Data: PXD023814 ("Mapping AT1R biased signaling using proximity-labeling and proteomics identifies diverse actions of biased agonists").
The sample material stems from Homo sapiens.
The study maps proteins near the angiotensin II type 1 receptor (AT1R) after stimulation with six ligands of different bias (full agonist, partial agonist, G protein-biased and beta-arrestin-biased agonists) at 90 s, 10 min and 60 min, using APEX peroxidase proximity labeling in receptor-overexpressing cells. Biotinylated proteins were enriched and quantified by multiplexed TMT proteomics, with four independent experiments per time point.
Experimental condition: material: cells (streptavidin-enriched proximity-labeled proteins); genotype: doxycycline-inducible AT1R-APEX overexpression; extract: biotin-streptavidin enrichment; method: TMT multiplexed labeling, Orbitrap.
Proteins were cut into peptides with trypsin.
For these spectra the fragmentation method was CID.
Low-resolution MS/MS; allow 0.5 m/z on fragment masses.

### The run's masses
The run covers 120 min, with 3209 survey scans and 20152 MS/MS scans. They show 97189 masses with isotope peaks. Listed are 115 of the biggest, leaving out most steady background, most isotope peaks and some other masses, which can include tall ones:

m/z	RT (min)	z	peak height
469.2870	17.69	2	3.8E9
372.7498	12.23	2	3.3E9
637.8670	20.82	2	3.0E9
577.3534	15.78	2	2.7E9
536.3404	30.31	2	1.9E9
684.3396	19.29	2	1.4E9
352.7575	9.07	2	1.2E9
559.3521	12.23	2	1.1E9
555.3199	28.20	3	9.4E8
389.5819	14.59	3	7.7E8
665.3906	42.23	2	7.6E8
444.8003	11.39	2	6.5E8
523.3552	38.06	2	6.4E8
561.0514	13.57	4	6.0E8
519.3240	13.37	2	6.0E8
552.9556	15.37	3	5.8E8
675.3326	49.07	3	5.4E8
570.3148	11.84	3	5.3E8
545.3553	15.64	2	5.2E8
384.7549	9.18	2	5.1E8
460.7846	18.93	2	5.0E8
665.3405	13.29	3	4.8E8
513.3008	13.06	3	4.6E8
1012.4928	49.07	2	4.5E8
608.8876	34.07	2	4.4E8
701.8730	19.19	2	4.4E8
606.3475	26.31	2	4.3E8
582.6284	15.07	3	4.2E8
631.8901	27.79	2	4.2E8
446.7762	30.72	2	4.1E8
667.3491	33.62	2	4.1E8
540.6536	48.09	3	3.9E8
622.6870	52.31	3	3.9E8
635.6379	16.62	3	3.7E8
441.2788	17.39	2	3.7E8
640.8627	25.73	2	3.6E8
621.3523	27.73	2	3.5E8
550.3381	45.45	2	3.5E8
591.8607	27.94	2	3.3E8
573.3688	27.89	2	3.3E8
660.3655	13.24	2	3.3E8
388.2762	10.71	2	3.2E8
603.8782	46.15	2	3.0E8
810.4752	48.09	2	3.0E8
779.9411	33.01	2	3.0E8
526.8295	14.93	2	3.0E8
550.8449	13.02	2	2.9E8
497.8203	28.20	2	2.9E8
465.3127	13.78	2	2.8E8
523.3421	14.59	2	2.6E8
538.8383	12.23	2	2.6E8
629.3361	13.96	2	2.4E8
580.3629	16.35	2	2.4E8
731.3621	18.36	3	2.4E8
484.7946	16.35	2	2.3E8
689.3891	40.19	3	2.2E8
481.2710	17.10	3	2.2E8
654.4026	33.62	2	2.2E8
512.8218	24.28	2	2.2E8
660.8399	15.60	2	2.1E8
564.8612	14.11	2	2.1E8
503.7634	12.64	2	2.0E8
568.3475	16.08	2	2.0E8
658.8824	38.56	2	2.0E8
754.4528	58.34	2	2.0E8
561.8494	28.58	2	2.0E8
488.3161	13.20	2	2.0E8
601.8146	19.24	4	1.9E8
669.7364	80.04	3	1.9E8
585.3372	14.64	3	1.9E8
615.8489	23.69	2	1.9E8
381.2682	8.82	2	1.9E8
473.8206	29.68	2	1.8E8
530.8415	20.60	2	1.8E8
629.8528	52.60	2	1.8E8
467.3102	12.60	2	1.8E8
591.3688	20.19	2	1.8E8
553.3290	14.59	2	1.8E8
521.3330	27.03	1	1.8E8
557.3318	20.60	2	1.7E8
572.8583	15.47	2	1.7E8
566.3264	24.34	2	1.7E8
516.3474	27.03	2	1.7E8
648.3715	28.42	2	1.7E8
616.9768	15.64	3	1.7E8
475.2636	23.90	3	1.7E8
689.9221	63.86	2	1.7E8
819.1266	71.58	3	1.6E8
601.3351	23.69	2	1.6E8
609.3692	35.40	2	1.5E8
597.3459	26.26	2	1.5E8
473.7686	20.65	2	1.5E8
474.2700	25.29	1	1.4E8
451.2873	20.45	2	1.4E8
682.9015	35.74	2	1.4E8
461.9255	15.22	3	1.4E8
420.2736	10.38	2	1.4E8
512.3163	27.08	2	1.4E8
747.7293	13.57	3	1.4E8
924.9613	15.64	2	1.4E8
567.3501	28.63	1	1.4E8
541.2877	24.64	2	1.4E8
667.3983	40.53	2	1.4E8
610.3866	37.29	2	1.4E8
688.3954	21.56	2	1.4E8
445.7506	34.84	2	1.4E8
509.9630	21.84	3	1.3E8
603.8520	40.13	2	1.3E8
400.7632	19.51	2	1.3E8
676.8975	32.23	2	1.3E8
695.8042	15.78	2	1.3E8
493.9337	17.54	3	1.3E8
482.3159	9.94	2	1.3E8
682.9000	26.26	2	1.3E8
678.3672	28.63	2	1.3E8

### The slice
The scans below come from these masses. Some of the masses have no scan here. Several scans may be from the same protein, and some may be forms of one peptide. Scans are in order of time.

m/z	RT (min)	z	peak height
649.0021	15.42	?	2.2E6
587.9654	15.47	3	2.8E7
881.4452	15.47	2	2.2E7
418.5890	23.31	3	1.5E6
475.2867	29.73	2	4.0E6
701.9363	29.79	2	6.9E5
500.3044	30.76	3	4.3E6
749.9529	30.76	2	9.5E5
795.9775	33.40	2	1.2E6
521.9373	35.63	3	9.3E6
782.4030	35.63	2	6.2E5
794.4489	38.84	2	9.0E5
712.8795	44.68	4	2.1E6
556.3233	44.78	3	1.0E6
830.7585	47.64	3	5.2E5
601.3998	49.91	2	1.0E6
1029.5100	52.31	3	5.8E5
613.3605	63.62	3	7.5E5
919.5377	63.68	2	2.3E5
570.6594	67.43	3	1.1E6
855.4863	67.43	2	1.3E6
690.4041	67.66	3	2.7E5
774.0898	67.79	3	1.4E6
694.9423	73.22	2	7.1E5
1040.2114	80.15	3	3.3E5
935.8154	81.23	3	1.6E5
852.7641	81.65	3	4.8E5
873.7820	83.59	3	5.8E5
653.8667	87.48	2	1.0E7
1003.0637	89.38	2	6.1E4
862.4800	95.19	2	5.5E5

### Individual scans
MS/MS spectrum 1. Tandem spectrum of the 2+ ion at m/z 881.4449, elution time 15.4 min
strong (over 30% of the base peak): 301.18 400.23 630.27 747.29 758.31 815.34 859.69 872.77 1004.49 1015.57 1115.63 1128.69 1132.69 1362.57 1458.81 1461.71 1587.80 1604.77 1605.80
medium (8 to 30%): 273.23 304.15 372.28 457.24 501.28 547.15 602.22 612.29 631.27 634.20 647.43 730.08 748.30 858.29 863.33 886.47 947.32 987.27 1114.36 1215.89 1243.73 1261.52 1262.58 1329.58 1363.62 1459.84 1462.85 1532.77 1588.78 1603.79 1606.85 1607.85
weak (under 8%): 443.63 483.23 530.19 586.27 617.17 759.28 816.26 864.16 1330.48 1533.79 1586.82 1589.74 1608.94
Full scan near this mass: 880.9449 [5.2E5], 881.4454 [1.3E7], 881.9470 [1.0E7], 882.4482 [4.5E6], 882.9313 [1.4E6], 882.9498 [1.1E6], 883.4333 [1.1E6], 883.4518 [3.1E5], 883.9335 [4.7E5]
Likeliest peptide: (tmt)-AVTEQGAELSNEER (99%)
From: 14-3-3 protein theta (YWHAQ, P27348)
Explained peaks: a1 at 273.23, b1 at 301.18, y2 at 304.15, a2 at 372.28, b2 at 400.23, b3-18 at 483.23, b3 at 501.28, y4-17 at 530.19, y4 at 547.15, a4 at 602.22, b4-18 at 612.29, y5-17 at 617.17, b4 at 630.27, b4 isotope at 631.27, y5 at 634.20, y6 at 747.29, y6 isotope at 748.30, b5 at 758.31, b5 isotope at 759.28, b6 at 815.34, b6 isotope at 816.26, y7-18 at 858.29, precursor-18^2 at 872.77, b7 at 886.47, y8 at 947.32, y9 at 1004.49, b8 at 1015.57, b9 at 1128.69, y10 at 1132.69, y11 at 1261.52, y11 isotope at 1262.58, b11 at 1329.58, b11 isotope at 1330.48, y12 at 1362.57, y12 isotope at 1363.62, b12 at 1458.81, b12 isotope at 1459.84, y13 at 1461.71, y13 isotope at 1462.85, b13 at 1587.80, b13 isotope at 1588.78

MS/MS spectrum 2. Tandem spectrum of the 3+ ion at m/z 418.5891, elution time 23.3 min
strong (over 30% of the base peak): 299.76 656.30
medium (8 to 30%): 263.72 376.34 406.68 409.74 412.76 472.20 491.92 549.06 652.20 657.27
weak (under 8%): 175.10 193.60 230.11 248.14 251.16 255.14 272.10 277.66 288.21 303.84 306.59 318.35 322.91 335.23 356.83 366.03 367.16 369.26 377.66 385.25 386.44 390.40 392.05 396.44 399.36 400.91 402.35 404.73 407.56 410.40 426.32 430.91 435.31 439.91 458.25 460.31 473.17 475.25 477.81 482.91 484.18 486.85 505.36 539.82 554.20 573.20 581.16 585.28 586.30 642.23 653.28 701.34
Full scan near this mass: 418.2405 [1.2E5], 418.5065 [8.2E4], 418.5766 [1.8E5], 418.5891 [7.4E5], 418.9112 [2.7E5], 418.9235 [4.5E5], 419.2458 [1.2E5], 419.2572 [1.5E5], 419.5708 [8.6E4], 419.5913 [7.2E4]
Likeliest peptide: (tmt)-RPDALSLPR (99%)
From: Zinc finger protein GLI2 (GLI2, P10070)
Explained peaks: y1 at 175.10, y2 at 272.10, b3^2 at 299.76, y3 at 385.25, precursor-18^3 at 412.76, y4 at 472.20, y4 isotope at 473.17, b7^2 at 491.92, y5 at 585.28, y5 isotope at 586.30, y6 at 656.30, y6 isotope at 657.27

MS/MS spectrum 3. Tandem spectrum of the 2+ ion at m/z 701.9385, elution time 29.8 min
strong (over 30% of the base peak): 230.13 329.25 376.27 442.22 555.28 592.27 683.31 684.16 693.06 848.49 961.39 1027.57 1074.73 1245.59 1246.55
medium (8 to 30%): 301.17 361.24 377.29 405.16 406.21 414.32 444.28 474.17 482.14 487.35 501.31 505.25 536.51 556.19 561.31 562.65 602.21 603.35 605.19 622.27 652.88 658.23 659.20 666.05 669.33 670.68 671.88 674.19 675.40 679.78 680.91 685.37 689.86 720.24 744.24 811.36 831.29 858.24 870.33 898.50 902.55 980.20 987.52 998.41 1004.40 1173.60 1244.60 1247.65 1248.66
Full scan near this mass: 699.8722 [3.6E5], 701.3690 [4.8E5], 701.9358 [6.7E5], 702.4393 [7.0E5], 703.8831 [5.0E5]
Likeliest peptide: (tmt)-VLLQQSEK(tmt) (99%)
From: Desmoglein-2 (DSG2, Q14126)
Explained peaks: a1 at 301.17, b1 at 329.25, y1 at 376.27, y1 isotope at 377.29, a2 at 414.32, b2 at 442.22, y2 at 505.25, b3 at 555.28, b3 isotope at 556.19, y3 at 592.27, b4 at 683.31, precursor-18^2 at 693.06, y4 at 720.24, b5 at 811.36, y5-17 at 831.29, y5 at 848.49, b6 at 898.50, y6 at 961.39, b7 at 1027.57, y7 at 1074.73

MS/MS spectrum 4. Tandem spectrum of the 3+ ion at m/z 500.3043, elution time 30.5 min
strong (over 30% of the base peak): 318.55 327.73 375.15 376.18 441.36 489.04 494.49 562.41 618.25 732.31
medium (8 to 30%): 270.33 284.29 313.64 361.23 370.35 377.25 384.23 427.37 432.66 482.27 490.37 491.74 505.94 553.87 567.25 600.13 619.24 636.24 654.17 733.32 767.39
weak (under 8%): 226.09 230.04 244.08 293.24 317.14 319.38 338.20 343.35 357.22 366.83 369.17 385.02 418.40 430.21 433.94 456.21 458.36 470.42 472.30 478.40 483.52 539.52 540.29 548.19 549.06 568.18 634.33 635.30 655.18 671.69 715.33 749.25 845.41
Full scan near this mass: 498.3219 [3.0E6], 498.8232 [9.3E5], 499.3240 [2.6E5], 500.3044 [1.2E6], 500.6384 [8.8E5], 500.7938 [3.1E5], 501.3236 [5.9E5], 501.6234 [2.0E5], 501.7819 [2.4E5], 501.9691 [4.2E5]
Likeliest peptide: (tmt)-ISHSLNELK(tmt) (99%)
From: Alpha-catulin (CTNNAL1, Q9UBT7)
Explained peaks: b3^2 at 284.29, b4-18^2 at 318.55, b4^2 at 327.73, b5-18^2 at 375.15, y1 at 376.18, y1 isotope at 377.25, b5^2 at 384.23, b2 at 430.21, b6-17^2 or b6-18^2 at 432.66, b6^2 at 441.36, precursor-18^3 at 494.49, b7^2 at 505.94, b8^2 at 562.41, b3 at 567.25, b3 isotope at 568.18, y3 at 618.25, y3 isotope at 619.24, b4-18 at 636.24, b4 at 654.17, b4 isotope at 655.18, y4-17 at 715.33, y4 at 732.31, y4 isotope at 733.32, b5 at 767.39, y5 at 845.41

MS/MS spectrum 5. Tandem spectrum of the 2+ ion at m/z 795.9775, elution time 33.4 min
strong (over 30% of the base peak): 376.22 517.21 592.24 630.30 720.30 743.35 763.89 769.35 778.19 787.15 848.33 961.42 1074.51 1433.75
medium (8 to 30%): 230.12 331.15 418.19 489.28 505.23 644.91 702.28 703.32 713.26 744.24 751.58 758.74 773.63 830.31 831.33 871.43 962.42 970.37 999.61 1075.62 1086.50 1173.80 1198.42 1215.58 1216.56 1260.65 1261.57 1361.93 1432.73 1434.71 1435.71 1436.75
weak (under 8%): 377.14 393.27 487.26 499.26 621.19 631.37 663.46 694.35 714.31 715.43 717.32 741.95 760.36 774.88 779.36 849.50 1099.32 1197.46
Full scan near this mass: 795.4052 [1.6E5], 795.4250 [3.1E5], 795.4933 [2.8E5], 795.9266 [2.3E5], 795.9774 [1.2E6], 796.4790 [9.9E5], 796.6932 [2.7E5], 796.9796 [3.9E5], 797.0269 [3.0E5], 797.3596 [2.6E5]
Relative to scan 3, this peptide measures about 188.08 Da heavier. The peaks in common include scan 3's y1, y2, y3, y4, y5, y6 and y7. Shifted by that mass: that scan's b1 to 517.21 (b3 here), b2 to 630.30 (b4 here), b3 to 743.35 (b5 here), b4 to 871.43 (b6 here), b5 to 999.61 (b7 here).
Likeliest peptide: (tmt)-TSVLLQQSEK(tmt) (99%)
From: Desmoglein-2 (DSG2, Q14126)
Explained peaks: b1 at 331.15, y1 at 376.22, y1 isotope at 377.14, b2 at 418.19, y2-18 at 487.26, a3 at 489.28, b3-18 at 499.26, y2 at 505.23, b3 at 517.21, y3 at 592.24, b4 at 630.30, b4 isotope at 631.37, y4-18 at 702.28, y4-17 at 703.32, y4 at 720.30, b5 at 743.35, b5 isotope at 744.24, precursor-18^2 at 787.15, y5-18 at 830.31, y5-17 at 831.33, y5 at 848.33, y5 isotope at 849.50, b6 at 871.43, y6 at 961.42, y6 isotope at 962.42, b7 at 999.61, y7 at 1074.51, y7 isotope at 1075.62, b8 at 1086.50, y8 at 1173.80, b9-18 at 1197.46, b9 at 1215.58, b9 isotope at 1216.56, y9 at 1260.65, y9 isotope at 1261.57

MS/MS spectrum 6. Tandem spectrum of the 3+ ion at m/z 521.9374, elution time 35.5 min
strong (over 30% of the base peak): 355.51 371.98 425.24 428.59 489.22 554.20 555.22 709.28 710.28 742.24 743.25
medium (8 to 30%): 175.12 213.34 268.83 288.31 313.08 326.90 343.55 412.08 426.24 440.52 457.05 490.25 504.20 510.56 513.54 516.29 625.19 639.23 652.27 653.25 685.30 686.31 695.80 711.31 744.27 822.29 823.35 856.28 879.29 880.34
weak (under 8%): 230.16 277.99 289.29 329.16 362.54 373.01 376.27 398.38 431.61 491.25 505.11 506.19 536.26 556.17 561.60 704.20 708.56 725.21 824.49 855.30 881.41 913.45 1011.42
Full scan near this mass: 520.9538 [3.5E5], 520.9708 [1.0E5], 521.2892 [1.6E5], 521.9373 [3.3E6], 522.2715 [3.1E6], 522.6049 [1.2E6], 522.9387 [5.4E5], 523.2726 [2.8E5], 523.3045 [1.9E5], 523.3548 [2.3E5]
Likeliest peptide: (tmt)-VC(cam)YGLGMEHLR (99%)
From: Receptor tyrosine-protein kinase erbB-2 (ERBB2, P04626)
Explained peaks: y1 at 175.12, y3^2 at 213.34, b1 at 329.16, y5^2 at 343.55, y6^2 at 371.98, y3 at 425.24, y7^2 at 428.59, b6^2 at 440.52, y8^2 at 457.05, b2 at 489.22, b2 isotope at 490.25, y4-18 at 536.26, y4 at 554.20, b9^2 at 639.23, b3 at 652.27, y5 at 685.30, b10-18^2 at 686.31, b10^2 at 695.80, b4 at 709.28, y6 at 742.24, b5 at 822.29, y7 at 855.30, b6 at 879.29

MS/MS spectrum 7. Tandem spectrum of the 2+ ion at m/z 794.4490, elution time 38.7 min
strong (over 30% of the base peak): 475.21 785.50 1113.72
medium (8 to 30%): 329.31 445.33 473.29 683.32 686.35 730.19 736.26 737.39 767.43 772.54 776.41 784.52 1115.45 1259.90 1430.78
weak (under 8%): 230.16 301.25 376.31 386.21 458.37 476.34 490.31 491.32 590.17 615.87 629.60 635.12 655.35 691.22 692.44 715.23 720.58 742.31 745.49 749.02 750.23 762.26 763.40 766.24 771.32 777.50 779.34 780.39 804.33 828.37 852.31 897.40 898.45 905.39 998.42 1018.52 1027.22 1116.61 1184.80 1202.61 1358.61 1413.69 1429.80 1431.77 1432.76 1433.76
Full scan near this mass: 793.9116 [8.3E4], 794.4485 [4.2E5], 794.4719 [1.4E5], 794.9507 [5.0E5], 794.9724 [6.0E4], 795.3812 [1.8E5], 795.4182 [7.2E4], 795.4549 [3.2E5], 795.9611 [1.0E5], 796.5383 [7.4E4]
Likeliest peptide: (tmt)-VGSPLTLTDAQTR (99%)
From: Plakophilin-4 (PKP4, Q99569)
Explained peaks: a1 at 301.25, b1 at 329.31, a3 at 445.33, y4-17 at 458.37, b3 at 473.29, y4 at 475.21, y4 isotope at 476.34, y5 at 590.17, a5 at 655.35, b5 at 683.32, y6 at 691.22, b6 at 784.52, precursor-18^2 at 785.50, y7 at 804.33, b7 at 897.40, b7 isotope at 898.45, y8 at 905.39, b8 at 998.42, y9 at 1018.52, b9 at 1113.72, y10 at 1115.45, y10 isotope at 1116.61, y11 at 1202.61, y12 at 1259.90, b12 at 1413.69

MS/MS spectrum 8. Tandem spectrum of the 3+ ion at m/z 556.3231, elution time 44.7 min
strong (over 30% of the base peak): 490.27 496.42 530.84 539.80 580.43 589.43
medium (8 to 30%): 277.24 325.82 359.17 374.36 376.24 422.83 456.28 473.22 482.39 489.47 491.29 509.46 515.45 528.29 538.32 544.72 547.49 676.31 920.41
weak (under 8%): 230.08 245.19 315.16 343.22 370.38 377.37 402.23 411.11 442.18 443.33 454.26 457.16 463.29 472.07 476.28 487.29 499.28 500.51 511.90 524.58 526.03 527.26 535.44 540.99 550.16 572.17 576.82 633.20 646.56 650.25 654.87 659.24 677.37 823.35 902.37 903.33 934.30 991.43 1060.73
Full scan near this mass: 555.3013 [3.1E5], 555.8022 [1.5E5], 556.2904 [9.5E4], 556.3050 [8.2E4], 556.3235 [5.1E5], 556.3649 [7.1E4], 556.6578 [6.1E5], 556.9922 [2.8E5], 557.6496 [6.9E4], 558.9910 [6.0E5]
Likeliest peptide: (tmt)-EPPPPPFSVNK(tmt) (99%)
From: Inositol polyphosphate 5-phosphatase OCRL (OCRL, Q01968)
Explained peaks: b3^2 at 277.24, b4^2 at 325.82, b1 at 359.17, b5^2 at 374.36, y1 at 376.24, y1 isotope at 377.37, b6^2 at 422.83, b2 at 456.28, b2 isotope at 457.16, y2-17 at 473.22, y2 at 490.27, y2 isotope at 491.29, b7^2 at 496.42, y7^2 at 509.46, b8-18^2 at 530.84, b8^2 at 539.80, b9-18^2 at 580.43, y3 or b9^2 at 589.43, b4 at 650.25, y10^2 at 654.87, y4 at 676.31, y4 isotope at 677.37, y5 at 823.35, y6 at 920.41, b7 at 991.43

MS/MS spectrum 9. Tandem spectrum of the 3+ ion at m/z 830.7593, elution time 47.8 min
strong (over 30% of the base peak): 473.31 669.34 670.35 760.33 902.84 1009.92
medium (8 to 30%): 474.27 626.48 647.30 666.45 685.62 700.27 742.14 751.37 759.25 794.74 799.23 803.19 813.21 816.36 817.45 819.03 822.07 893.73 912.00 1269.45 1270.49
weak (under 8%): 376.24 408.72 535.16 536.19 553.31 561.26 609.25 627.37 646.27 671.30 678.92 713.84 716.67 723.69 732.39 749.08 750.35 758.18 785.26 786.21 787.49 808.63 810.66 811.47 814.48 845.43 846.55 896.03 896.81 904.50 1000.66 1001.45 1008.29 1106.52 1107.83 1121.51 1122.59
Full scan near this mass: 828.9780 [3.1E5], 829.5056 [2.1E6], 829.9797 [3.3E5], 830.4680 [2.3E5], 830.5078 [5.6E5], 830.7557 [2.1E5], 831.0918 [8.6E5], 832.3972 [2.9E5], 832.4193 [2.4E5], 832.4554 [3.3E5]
Likeliest peptide: (tmt)-TMVNSENTYSSGSSFPVPK(tmt) (80%)
From: Desmoglein-2 (DSG2, Q14126), if the peptide is right
Explained peaks: y1 at 376.24, y5^2 at 408.72, y2 at 473.31, y2 isotope at 474.27, b3 at 561.26, b9-18^2 at 626.48, a4 at 647.30, y4 at 669.34, y4 isotope at 670.35, b10^2 at 678.92, b13^2 at 794.74, y5 at 816.36, b17^2 at 1009.92, b8 at 1106.52, b9 at 1269.45

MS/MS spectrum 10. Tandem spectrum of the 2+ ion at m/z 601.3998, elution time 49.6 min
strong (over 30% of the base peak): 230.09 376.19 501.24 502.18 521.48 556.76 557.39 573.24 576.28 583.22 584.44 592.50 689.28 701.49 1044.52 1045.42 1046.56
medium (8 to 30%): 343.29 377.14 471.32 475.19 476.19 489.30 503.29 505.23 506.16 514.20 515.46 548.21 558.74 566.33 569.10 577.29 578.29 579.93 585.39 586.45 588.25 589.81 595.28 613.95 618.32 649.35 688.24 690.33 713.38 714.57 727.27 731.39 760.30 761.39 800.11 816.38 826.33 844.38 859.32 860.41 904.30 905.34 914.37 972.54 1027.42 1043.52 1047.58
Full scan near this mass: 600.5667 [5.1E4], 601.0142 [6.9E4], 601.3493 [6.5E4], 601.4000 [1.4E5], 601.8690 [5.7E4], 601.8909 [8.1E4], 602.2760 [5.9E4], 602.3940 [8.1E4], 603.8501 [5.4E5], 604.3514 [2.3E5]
Likeliest peptide: (tmt)-GVDLLVK(tmt) (50%)
From: Inhibitor of Bruton tyrosine kinase (IBTK, Q9P2D0), if the peptide is right
Explained peaks: y1 at 376.19, y1 isotope at 377.14, y2 at 475.19, b3 at 501.24, y3 at 588.25, precursor-18^2 at 592.50, y4 at 701.49, b5 at 727.27, y5 at 816.38, b6 at 826.33

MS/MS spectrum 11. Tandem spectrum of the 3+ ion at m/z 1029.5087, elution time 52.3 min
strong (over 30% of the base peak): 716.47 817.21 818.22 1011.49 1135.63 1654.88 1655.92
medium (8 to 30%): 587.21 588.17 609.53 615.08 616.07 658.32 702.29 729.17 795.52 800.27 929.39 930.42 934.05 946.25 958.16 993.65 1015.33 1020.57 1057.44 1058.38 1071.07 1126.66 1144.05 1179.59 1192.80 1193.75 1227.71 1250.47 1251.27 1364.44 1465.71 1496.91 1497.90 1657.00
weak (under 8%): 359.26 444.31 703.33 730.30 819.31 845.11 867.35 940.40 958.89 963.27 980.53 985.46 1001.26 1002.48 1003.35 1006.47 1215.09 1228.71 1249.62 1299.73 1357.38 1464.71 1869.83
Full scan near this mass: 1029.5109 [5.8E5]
Likeliest peptide: (tmt)-ELDDDERDVDASPTAGLQ(deam)EAATLAPTR (35%)
From: Piezo-type mechanosensitive ion channel component 1 (PIEZO1, Q92508), if the peptide is right
Explained peaks: b1 at 359.26, b3 at 587.21, b3 isotope at 588.17, b8^2 at 609.53, y12^2 at 615.08, y6 at 658.32, b4 at 702.29, b4 isotope at 703.33, b10^2 at 716.47, y7 at 729.17, b12^2 at 795.52, y8 at 800.27, b5 at 817.21, b5 isotope at 818.22, y9 at 929.39, b15^2 at 930.42, b6 at 946.25, b16^2 at 958.16, b17^2 at 1015.33, y22-18^2 at 1126.66, y22^2 at 1135.63, b19^2 at 1144.05, b20^2 at 1179.59, y23^2 at 1192.80, b21^2 at 1215.09, y24^2 at 1250.47, b24^2 at 1357.38, y26^2 at 1364.44, y15 at 1497.90, y17 at 1655.92, y17 isotope at 1657.00, y19 at 1869.83

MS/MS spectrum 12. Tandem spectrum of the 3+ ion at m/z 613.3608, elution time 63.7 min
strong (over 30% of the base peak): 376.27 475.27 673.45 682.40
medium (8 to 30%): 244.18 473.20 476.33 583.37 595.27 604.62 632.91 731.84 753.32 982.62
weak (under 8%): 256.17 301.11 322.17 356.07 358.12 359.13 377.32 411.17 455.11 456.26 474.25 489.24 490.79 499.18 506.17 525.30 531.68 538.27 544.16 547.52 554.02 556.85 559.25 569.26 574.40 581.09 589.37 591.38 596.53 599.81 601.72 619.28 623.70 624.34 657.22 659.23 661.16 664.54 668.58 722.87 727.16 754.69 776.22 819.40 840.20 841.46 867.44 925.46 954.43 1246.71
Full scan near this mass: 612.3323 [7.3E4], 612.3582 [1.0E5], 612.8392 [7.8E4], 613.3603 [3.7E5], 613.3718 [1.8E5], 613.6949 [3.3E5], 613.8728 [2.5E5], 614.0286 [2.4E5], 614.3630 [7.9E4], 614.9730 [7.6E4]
Likeliest peptide: (tmt)-YIISLDQDSVVK(tmt) (99%)
From: Prostaglandin F2 receptor negative regulator (PTGFRN, Q9P2B2)
Explained peaks: y1 at 376.27, y1 isotope at 377.32, y2 at 475.27, y2 isotope at 476.33, b2 at 506.17, y3 at 574.40, b8^2 at 589.37, a3 at 591.38, b3 at 619.28, b9^2 at 632.91, b10-18^2 at 673.45, b10^2 at 682.40, b11^2 at 731.84, b5 at 819.40

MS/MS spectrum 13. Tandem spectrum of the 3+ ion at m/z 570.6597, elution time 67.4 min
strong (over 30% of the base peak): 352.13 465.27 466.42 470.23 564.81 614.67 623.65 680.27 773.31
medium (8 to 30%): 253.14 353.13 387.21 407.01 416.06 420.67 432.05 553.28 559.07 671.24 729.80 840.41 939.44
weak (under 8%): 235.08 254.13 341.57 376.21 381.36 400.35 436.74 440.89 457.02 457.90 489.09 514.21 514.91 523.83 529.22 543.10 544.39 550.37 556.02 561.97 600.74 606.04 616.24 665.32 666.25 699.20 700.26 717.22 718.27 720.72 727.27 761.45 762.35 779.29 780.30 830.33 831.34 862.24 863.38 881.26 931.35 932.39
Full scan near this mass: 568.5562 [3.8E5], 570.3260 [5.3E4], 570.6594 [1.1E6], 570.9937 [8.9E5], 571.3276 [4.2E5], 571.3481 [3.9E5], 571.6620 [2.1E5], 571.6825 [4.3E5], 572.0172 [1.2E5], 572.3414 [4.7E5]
Likeliest peptide: (tmt)-DALSTLTNTVIVPH (99%)
From: Plakophilin-4 (PKP4, Q99569)
Explained peaks: y2 at 253.14, y3 at 352.13, b2 at 416.06, y8-18^2 or y8-17^2 at 432.05, y8^2 at 440.89, y4 at 465.27, b7^2 at 466.42, b3 at 529.22, b4 at 616.24, b10^2 at 623.65, y6 at 665.32, b11-18^2 or b11-17^2 at 671.24, b11^2 at 680.27, b5 at 717.22, b12^2 at 729.80, y7 at 779.29, b6 at 830.33, b7 at 931.35

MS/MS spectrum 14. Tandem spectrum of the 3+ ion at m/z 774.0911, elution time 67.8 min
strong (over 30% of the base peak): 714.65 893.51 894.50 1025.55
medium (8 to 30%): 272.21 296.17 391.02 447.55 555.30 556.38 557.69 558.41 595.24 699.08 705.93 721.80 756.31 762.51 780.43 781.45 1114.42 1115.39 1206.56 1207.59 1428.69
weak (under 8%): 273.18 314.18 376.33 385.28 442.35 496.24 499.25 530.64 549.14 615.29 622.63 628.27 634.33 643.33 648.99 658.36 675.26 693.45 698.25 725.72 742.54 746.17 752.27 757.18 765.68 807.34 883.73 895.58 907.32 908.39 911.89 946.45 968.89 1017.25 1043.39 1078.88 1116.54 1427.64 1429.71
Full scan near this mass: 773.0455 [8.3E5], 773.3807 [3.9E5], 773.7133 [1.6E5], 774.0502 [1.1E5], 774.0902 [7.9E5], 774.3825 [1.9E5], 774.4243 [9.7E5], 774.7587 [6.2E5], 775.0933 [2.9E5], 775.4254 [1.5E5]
Likeliest peptide: (tmt)-VLLPQLPSEPTC(cam)QENLPR (99%)
From: Leucine-rich repeat-containing protein 1 (LRRC1, Q9BTT6)
Explained peaks: y2 at 272.21, y3 at 385.28, b2 at 442.35, y4 at 499.25, b3 at 555.30, b3 isotope at 556.38, y9^2 at 557.69, b9-18^2 or b9-17^2 at 595.24, y5 at 628.27, b4-18 at 634.33, b10-18^2 at 643.33, y12^2 at 714.65, y6 at 756.31, y6 isotope at 757.18, b5-18 or y13-17^2 at 762.51, b5 at 780.43, b5 isotope at 781.45, b6 at 893.51, b6 isotope at 894.50, y9 at 1114.42, b9 at 1206.56, y12 at 1427.64

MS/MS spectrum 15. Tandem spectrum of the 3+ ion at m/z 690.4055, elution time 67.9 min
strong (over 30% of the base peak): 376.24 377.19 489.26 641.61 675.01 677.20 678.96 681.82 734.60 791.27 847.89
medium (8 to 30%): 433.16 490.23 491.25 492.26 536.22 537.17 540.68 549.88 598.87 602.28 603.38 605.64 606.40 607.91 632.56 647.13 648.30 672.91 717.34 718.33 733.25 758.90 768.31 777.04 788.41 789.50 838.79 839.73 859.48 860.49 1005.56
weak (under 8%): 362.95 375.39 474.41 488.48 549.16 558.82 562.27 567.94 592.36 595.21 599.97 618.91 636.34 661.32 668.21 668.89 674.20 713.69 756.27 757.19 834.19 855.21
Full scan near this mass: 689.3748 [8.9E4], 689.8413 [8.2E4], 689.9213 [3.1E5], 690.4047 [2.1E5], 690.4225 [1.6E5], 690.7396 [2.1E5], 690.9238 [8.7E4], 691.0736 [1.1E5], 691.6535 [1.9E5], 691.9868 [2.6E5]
Likeliest peptide: (tmt)-ELHSTATQLAADLLK(tmt) (99%)
From: Alpha-catulin (CTNNAL1, Q9UBT7)
Explained peaks: y1 at 376.24, y1 isotope at 377.19, y2 at 489.26, y2 isotope at 490.23, b8^2 at 549.16, y3 at 602.28, b9^2 at 605.64, b10^2 at 641.61, b11^2 at 677.20, y4 at 717.34, y4 isotope at 718.33, b12^2 at 734.60, y5 at 788.41, y5 isotope at 789.50, b13^2 at 791.27, b14^2 at 847.89, y6 at 859.48, y6 isotope at 860.49

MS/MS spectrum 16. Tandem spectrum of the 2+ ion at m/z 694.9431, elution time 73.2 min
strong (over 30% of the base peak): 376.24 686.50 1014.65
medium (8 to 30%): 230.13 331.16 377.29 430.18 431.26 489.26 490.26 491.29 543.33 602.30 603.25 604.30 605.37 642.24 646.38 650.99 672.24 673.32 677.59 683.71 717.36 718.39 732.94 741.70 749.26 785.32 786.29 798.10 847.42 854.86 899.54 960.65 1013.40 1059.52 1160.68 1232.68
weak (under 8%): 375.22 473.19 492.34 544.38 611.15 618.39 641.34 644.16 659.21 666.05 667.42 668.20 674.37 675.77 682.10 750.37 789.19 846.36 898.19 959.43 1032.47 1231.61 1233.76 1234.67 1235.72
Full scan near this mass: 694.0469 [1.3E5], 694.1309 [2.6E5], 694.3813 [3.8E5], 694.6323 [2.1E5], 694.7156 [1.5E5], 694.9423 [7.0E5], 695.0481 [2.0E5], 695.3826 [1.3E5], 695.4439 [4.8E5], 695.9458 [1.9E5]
Likeliest peptide: (tmt)-TVLELLDK(tmt) (99%)
From: 14-3-3 protein theta (YWHAQ, P27348)
Explained peaks: b1 at 331.16, y1 at 376.24, y1 isotope at 377.29, b2 at 430.18, y2-18 at 473.19, b3 at 543.33, b3 isotope at 544.38, y3 at 604.30, b4 at 672.24, y4 at 717.36, b5 at 785.32, y5 at 846.36, y6 at 959.43, b7 at 1013.40

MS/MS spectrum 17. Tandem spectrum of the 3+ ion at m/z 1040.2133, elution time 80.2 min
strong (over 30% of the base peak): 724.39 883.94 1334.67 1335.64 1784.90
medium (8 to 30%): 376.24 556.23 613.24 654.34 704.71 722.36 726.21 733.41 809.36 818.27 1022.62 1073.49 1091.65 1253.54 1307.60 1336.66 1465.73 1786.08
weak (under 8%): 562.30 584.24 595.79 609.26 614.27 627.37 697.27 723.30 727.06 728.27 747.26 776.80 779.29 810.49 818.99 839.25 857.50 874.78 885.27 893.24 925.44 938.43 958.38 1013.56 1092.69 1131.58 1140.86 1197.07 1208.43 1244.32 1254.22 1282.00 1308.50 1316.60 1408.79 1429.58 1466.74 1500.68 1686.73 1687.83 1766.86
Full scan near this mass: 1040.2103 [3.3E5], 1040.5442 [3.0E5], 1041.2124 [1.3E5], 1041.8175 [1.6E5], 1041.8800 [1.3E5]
Likeliest peptide: (tmt)-NVIATETSYVTGSTMPPTTVILGPSQPQ (99%)
From: Desmoglein-2 (DSG2, Q14126)
Explained peaks: y5 at 556.23, b4-18 at 609.26, y6 at 613.24, y6 isotope at 614.27, b4 at 627.37, b10^2 at 654.34, y14-18^2 or b12-18^2 at 724.39, y7 at 726.21, y7 isotope at 727.06, b12^2 or y14^2 at 733.41, b14-18^2 or y16-18^2 at 818.27, b6 at 857.50, b15-18^2 at 883.94, y9 at 938.43, b7 at 958.38, b21^2 at 1197.07, b22^2 at 1253.54, b10 at 1307.60, b10 isotope at 1308.50, y13-18 at 1316.60, y13 at 1334.67, y13 isotope at 1335.64, b11 at 1408.79, y14 or b12 at 1465.73, b15-18 at 1766.86, b15 at 1784.90, b15 isotope at 1786.08

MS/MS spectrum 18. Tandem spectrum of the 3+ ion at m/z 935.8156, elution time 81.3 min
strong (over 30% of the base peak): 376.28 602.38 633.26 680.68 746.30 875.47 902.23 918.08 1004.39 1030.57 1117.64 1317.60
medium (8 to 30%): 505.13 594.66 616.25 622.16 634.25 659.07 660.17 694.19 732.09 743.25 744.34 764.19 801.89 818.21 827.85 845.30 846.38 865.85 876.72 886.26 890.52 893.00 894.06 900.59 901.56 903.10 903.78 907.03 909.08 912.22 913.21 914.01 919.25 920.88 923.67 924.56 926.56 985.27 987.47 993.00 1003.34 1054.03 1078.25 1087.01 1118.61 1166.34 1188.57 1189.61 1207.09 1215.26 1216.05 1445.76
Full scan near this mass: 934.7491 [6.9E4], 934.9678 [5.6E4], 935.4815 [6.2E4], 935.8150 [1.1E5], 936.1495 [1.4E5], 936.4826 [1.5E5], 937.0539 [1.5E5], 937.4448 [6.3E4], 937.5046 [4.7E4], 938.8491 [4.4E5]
Likeliest peptide: (tmt)-C(cam)IVSEWIAEQGNWQEIQEK(tmt) (99%)
From: Prostaglandin F2 receptor negative regulator (PTGFRN, Q9P2B2)
Explained peaks: y1 at 376.28, y2 at 505.13, b3 at 602.38, y3-17 at 616.25, y3 at 633.26, y3 isotope at 634.25, y9^2 at 680.68, y4 at 746.30, b5 at 818.21, y12^2 at 845.30, y5 at 875.47, y13^2 at 901.56, b13^2 at 902.23, y6 at 1003.34, b6 at 1004.39, b15^2 at 1030.57, b16^2 at 1087.01, b7 at 1117.64, b7 isotope at 1118.61, b8 at 1188.57, b18^2 at 1216.05, b9 at 1317.60, b10 at 1445.76

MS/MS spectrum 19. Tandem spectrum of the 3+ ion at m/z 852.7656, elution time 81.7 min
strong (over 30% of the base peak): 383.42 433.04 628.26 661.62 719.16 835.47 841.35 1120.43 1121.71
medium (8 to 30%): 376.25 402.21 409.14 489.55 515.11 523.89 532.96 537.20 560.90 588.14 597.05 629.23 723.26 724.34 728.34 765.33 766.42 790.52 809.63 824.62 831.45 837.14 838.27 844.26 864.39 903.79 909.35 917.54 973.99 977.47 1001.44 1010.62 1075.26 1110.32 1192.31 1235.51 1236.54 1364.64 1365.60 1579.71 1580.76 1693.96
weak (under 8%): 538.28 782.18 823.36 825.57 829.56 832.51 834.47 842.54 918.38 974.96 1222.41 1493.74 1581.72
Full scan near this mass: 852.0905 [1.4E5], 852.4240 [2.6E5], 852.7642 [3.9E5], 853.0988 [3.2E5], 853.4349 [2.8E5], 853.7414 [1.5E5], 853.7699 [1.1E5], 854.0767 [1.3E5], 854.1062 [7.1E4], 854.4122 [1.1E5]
Likeliest peptide: (tmt)-GDILHVISQEDPNWWQAYR (99%)
From: Protein PALS1 (PALS1, Q8N3R9)
Explained peaks: b5^2 at 383.42, b2 at 402.21, y3 at 409.14, b6^2 at 433.04, b7^2 at 489.55, b3 at 515.11, b8^2 at 532.96, y4 at 537.20, y4 isotope at 538.28, y8^2 at 560.90, b9^2 at 597.05, b4 at 628.26, b4 isotope at 629.23, b10^2 at 661.62, y17^3 or b11^2 at 719.16, y5 at 723.26, y5 isotope at 724.34, b5 at 765.33, b5 isotope at 766.42, y12^2 at 790.52, b13^2 at 824.62, y13-17^2 or y13-18^2 at 838.27, b6 at 864.39, y6 at 909.35, b14^2 at 917.54, b7 at 977.47, b15-18^2 at 1001.44, b15^2 at 1010.62, b17^2 at 1110.32, y8 at 1120.43, y9 at 1235.51, y10 at 1364.64, y12 at 1579.71

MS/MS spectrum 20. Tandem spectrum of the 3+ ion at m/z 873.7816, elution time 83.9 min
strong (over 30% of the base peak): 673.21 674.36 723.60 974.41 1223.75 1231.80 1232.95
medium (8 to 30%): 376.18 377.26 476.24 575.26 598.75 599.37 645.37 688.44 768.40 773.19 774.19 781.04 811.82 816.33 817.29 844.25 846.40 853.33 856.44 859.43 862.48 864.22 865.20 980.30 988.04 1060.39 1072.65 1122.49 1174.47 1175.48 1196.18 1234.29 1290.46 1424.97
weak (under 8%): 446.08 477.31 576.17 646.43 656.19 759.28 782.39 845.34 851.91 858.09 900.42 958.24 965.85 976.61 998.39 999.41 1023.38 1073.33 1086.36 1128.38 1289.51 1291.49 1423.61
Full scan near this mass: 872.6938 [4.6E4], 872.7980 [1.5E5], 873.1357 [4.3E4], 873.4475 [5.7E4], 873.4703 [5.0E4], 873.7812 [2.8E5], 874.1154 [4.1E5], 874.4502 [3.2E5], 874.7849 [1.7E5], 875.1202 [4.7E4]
Likeliest peptide: (tmt)-FVVIQNEDLGPASPLDSTFYR and a sodium ion in place of a proton (+21.982 Da), position not fixed by the fragments (90%)
From: Receptor tyrosine-protein kinase erbB-2 (ERBB2, P04626)
Explained peaks: b2 at 476.24, b2 isotope at 477.31, b3 at 575.26, y5 at 673.21, y5 isotope at 674.36, b4 at 688.44, b11-18^2 at 723.60, b12^2 at 768.40, y14^2 at 781.04, b13^2 at 811.82, b5 at 816.33, b16^2 at 974.41, y8-18 at 980.30, y8 at 998.39, y18^2 at 1023.38, y19^2 at 1072.65, y20^2 at 1122.49, y13 at 1423.61

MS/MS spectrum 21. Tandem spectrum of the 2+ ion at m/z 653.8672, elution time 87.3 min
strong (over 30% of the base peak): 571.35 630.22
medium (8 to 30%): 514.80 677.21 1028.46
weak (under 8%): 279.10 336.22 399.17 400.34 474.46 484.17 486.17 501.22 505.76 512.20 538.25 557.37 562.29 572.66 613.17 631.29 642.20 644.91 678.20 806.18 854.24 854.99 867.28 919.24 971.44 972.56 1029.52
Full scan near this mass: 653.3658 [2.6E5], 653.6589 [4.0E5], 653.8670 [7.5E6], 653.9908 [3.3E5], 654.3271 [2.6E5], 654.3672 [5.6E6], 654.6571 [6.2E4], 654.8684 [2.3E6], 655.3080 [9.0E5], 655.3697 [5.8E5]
Likeliest peptide: (tmt)-GITEPPFGIF (99%)
From: Desmoglein-2 (DSG2, Q14126)
Explained peaks: y2 at 279.10, b3-17 at 484.17, b3 at 501.22, b4-17 at 613.17, b4 at 630.22, b4 isotope at 631.29, precursor-18^2 at 644.91, y6 at 677.21, y6 isotope at 678.20, b7 at 971.44, b7 isotope at 972.56, b8 at 1028.46, b8 isotope at 1029.52

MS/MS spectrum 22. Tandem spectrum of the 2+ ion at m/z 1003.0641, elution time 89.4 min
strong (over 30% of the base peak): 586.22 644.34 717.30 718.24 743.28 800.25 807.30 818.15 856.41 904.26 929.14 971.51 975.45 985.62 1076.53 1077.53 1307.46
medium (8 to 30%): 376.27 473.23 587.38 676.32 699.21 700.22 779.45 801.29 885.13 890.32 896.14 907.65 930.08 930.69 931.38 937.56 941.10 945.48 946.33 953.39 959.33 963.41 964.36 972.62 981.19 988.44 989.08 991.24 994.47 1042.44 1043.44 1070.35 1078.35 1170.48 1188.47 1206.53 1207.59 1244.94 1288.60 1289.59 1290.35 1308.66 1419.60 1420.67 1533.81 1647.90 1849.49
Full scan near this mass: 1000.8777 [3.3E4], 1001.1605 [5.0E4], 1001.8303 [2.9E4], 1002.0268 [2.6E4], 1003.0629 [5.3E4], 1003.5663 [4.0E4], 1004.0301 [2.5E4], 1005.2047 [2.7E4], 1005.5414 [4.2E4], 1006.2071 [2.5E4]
Likeliest peptide: (tmt)-ENLLTYLPDSLTQLR (99%)
From: Leucine-rich repeat-containing protein 1 (LRRC1, Q9BTT6)
Explained peaks: b2 at 473.23, b3 at 586.22, b3 isotope at 587.38, b4 at 699.21, b4 isotope at 700.22, y6 at 717.30, b5 at 800.25, b5 isotope at 801.29, b6-18 at 945.48, b6 at 963.41, b6 isotope at 964.36, y9 at 1042.44, b7 at 1076.53, y10-17 at 1188.47, b9 at 1288.60, y11-17 at 1289.59, y12 at 1419.60

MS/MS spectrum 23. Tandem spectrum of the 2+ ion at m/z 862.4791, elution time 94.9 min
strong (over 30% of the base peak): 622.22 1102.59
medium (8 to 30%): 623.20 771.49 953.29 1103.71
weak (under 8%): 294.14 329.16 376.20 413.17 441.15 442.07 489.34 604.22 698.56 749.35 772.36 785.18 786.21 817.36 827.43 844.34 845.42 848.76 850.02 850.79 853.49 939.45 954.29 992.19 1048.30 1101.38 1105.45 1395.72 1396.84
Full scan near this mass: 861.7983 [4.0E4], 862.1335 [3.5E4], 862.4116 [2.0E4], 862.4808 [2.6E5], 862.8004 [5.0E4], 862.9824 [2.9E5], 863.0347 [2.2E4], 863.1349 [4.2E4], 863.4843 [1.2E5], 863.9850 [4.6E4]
Likeliest peptide: (tmt)-IVSLEPAYPPVFY (90%)
From: Desmoglein-2 (DSG2, Q14126)
Explained peaks: y2 at 329.16, y5 at 622.22, y5 isotope at 623.20, b5 at 771.49, b5 isotope at 772.36, y6 at 785.18, y6 isotope at 786.21, precursor-18^2 at 853.49, b7 at 939.45, y8 at 953.29, y8 isotope at 954.29, b8 at 1102.59, b8 isotope at 1103.71, b11 at 1395.72, b11 isotope at 1396.84

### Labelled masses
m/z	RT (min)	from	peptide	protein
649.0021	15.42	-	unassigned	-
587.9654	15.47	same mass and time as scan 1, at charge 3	(tmt)-AVTEQGAELSNEER	YWHAQ
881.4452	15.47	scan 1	(tmt)-AVTEQGAELSNEER	YWHAQ
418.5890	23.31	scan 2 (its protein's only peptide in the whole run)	(tmt)-RPDALSLPR	GLI2 (rests on one peptide)
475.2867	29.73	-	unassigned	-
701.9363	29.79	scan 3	(tmt)-VLLQQSEK(tmt)	DSG2
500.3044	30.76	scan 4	(tmt)-ISHSLNELK(tmt)	CTNNAL1
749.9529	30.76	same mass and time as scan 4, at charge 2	(tmt)-ISHSLNELK(tmt)	CTNNAL1
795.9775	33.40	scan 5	(tmt)-TSVLLQQSEK(tmt)	DSG2
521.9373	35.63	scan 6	(tmt)-VC(cam)YGLGMEHLR	ERBB2
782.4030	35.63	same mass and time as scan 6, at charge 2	(tmt)-VC(cam)YGLGMEHLR	ERBB2
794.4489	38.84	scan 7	(tmt)-VGSPLTLTDAQTR	PKP4
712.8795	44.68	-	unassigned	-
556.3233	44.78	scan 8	(tmt)-EPPPPPFSVNK(tmt)	OCRL
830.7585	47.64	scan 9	(tmt)-TMVNSENTYSSGSSFPVPK(tmt) (uncertain)	DSG2, if the peptide is right
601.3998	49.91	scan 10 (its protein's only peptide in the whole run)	(tmt)-GVDLLVK(tmt) (uncertain)	IBTK, if the peptide is right (rests on one peptide)
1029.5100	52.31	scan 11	(tmt)-ELDDDERDVDASPTAGLQ(deam)EAATLAPTR (only a guess)	PIEZO1, if the peptide is right
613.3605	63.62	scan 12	(tmt)-YIISLDQDSVVK(tmt)	PTGFRN
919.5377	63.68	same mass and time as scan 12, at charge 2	(tmt)-YIISLDQDSVVK(tmt)	PTGFRN
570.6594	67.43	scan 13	(tmt)-DALSTLTNTVIVPH	PKP4
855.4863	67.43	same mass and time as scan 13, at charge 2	(tmt)-DALSTLTNTVIVPH	PKP4
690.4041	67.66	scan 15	(tmt)-ELHSTATQLAADLLK(tmt)	CTNNAL1
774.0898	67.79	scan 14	(tmt)-VLLPQLPSEPTC(cam)QENLPR	LRRC1
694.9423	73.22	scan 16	(tmt)-TVLELLDK(tmt)	YWHAQ
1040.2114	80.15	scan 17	(tmt)-NVIATETSYVTGSTMPPTTVILGPSQPQ	DSG2
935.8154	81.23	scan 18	(tmt)-C(cam)IVSEWIAEQGNWQEIQEK(tmt)	PTGFRN
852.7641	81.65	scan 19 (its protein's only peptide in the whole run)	(tmt)-GDILHVISQEDPNWWQAYR	PALS1 (rests on one peptide)
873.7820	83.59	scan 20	(tmt)-FVVIQNEDLGPASPLDSTFYR and a sodium ion in place of a proton (+21.982 Da), position not fixed by the fragments	ERBB2
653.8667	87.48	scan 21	(tmt)-GITEPPFGIF	DSG2
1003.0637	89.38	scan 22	(tmt)-ENLLTYLPDSLTQLR	LRRC1
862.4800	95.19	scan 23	(tmt)-IVSLEPAYPPVFY	DSG2

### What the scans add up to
- Scans 1 and 16: 2 peptides of 14-3-3 protein theta (YWHAQ, P27348). These scans cover residues 28-41 and 96-103 of its 245 residues.
- Scans 3, 5, 17, 21 and 23: 5 peptides of Desmoglein-2 (DSG2, Q14126). These scans cover residues 93-102, 200-212, 552-561 and 932-959 of its 1118 residues. Scan 9 may belong here too.
- Scans 4 and 15: 2 peptides of Alpha-catulin (CTNNAL1, Q9UBT7). These scans cover residues 386-394 and 396-410 of its 734 residues.
- Scans 6 and 20: 2 peptides of Receptor tyrosine-protein kinase erbB-2 (ERBB2, P04626). These scans cover residues 341-351 and 986-1006 of its 1255 residues.
- Scans 7 and 13: 2 peptides of Plakophilin-4 (PKP4, Q99569). These scans cover residues 312-324 and 655-668 of its 1192 residues.
- Scans 12 and 18: 2 peptides of Prostaglandin F2 receptor negative regulator (PTGFRN, Q9P2B2). These scans cover residues 247-265 and 604-615 of its 879 residues.
- Scans 14 and 22: 2 peptides of Leucine-rich repeat-containing protein 1 (LRRC1, Q9BTT6). These scans cover residues 160-174 and 414-431 of its 524 residues.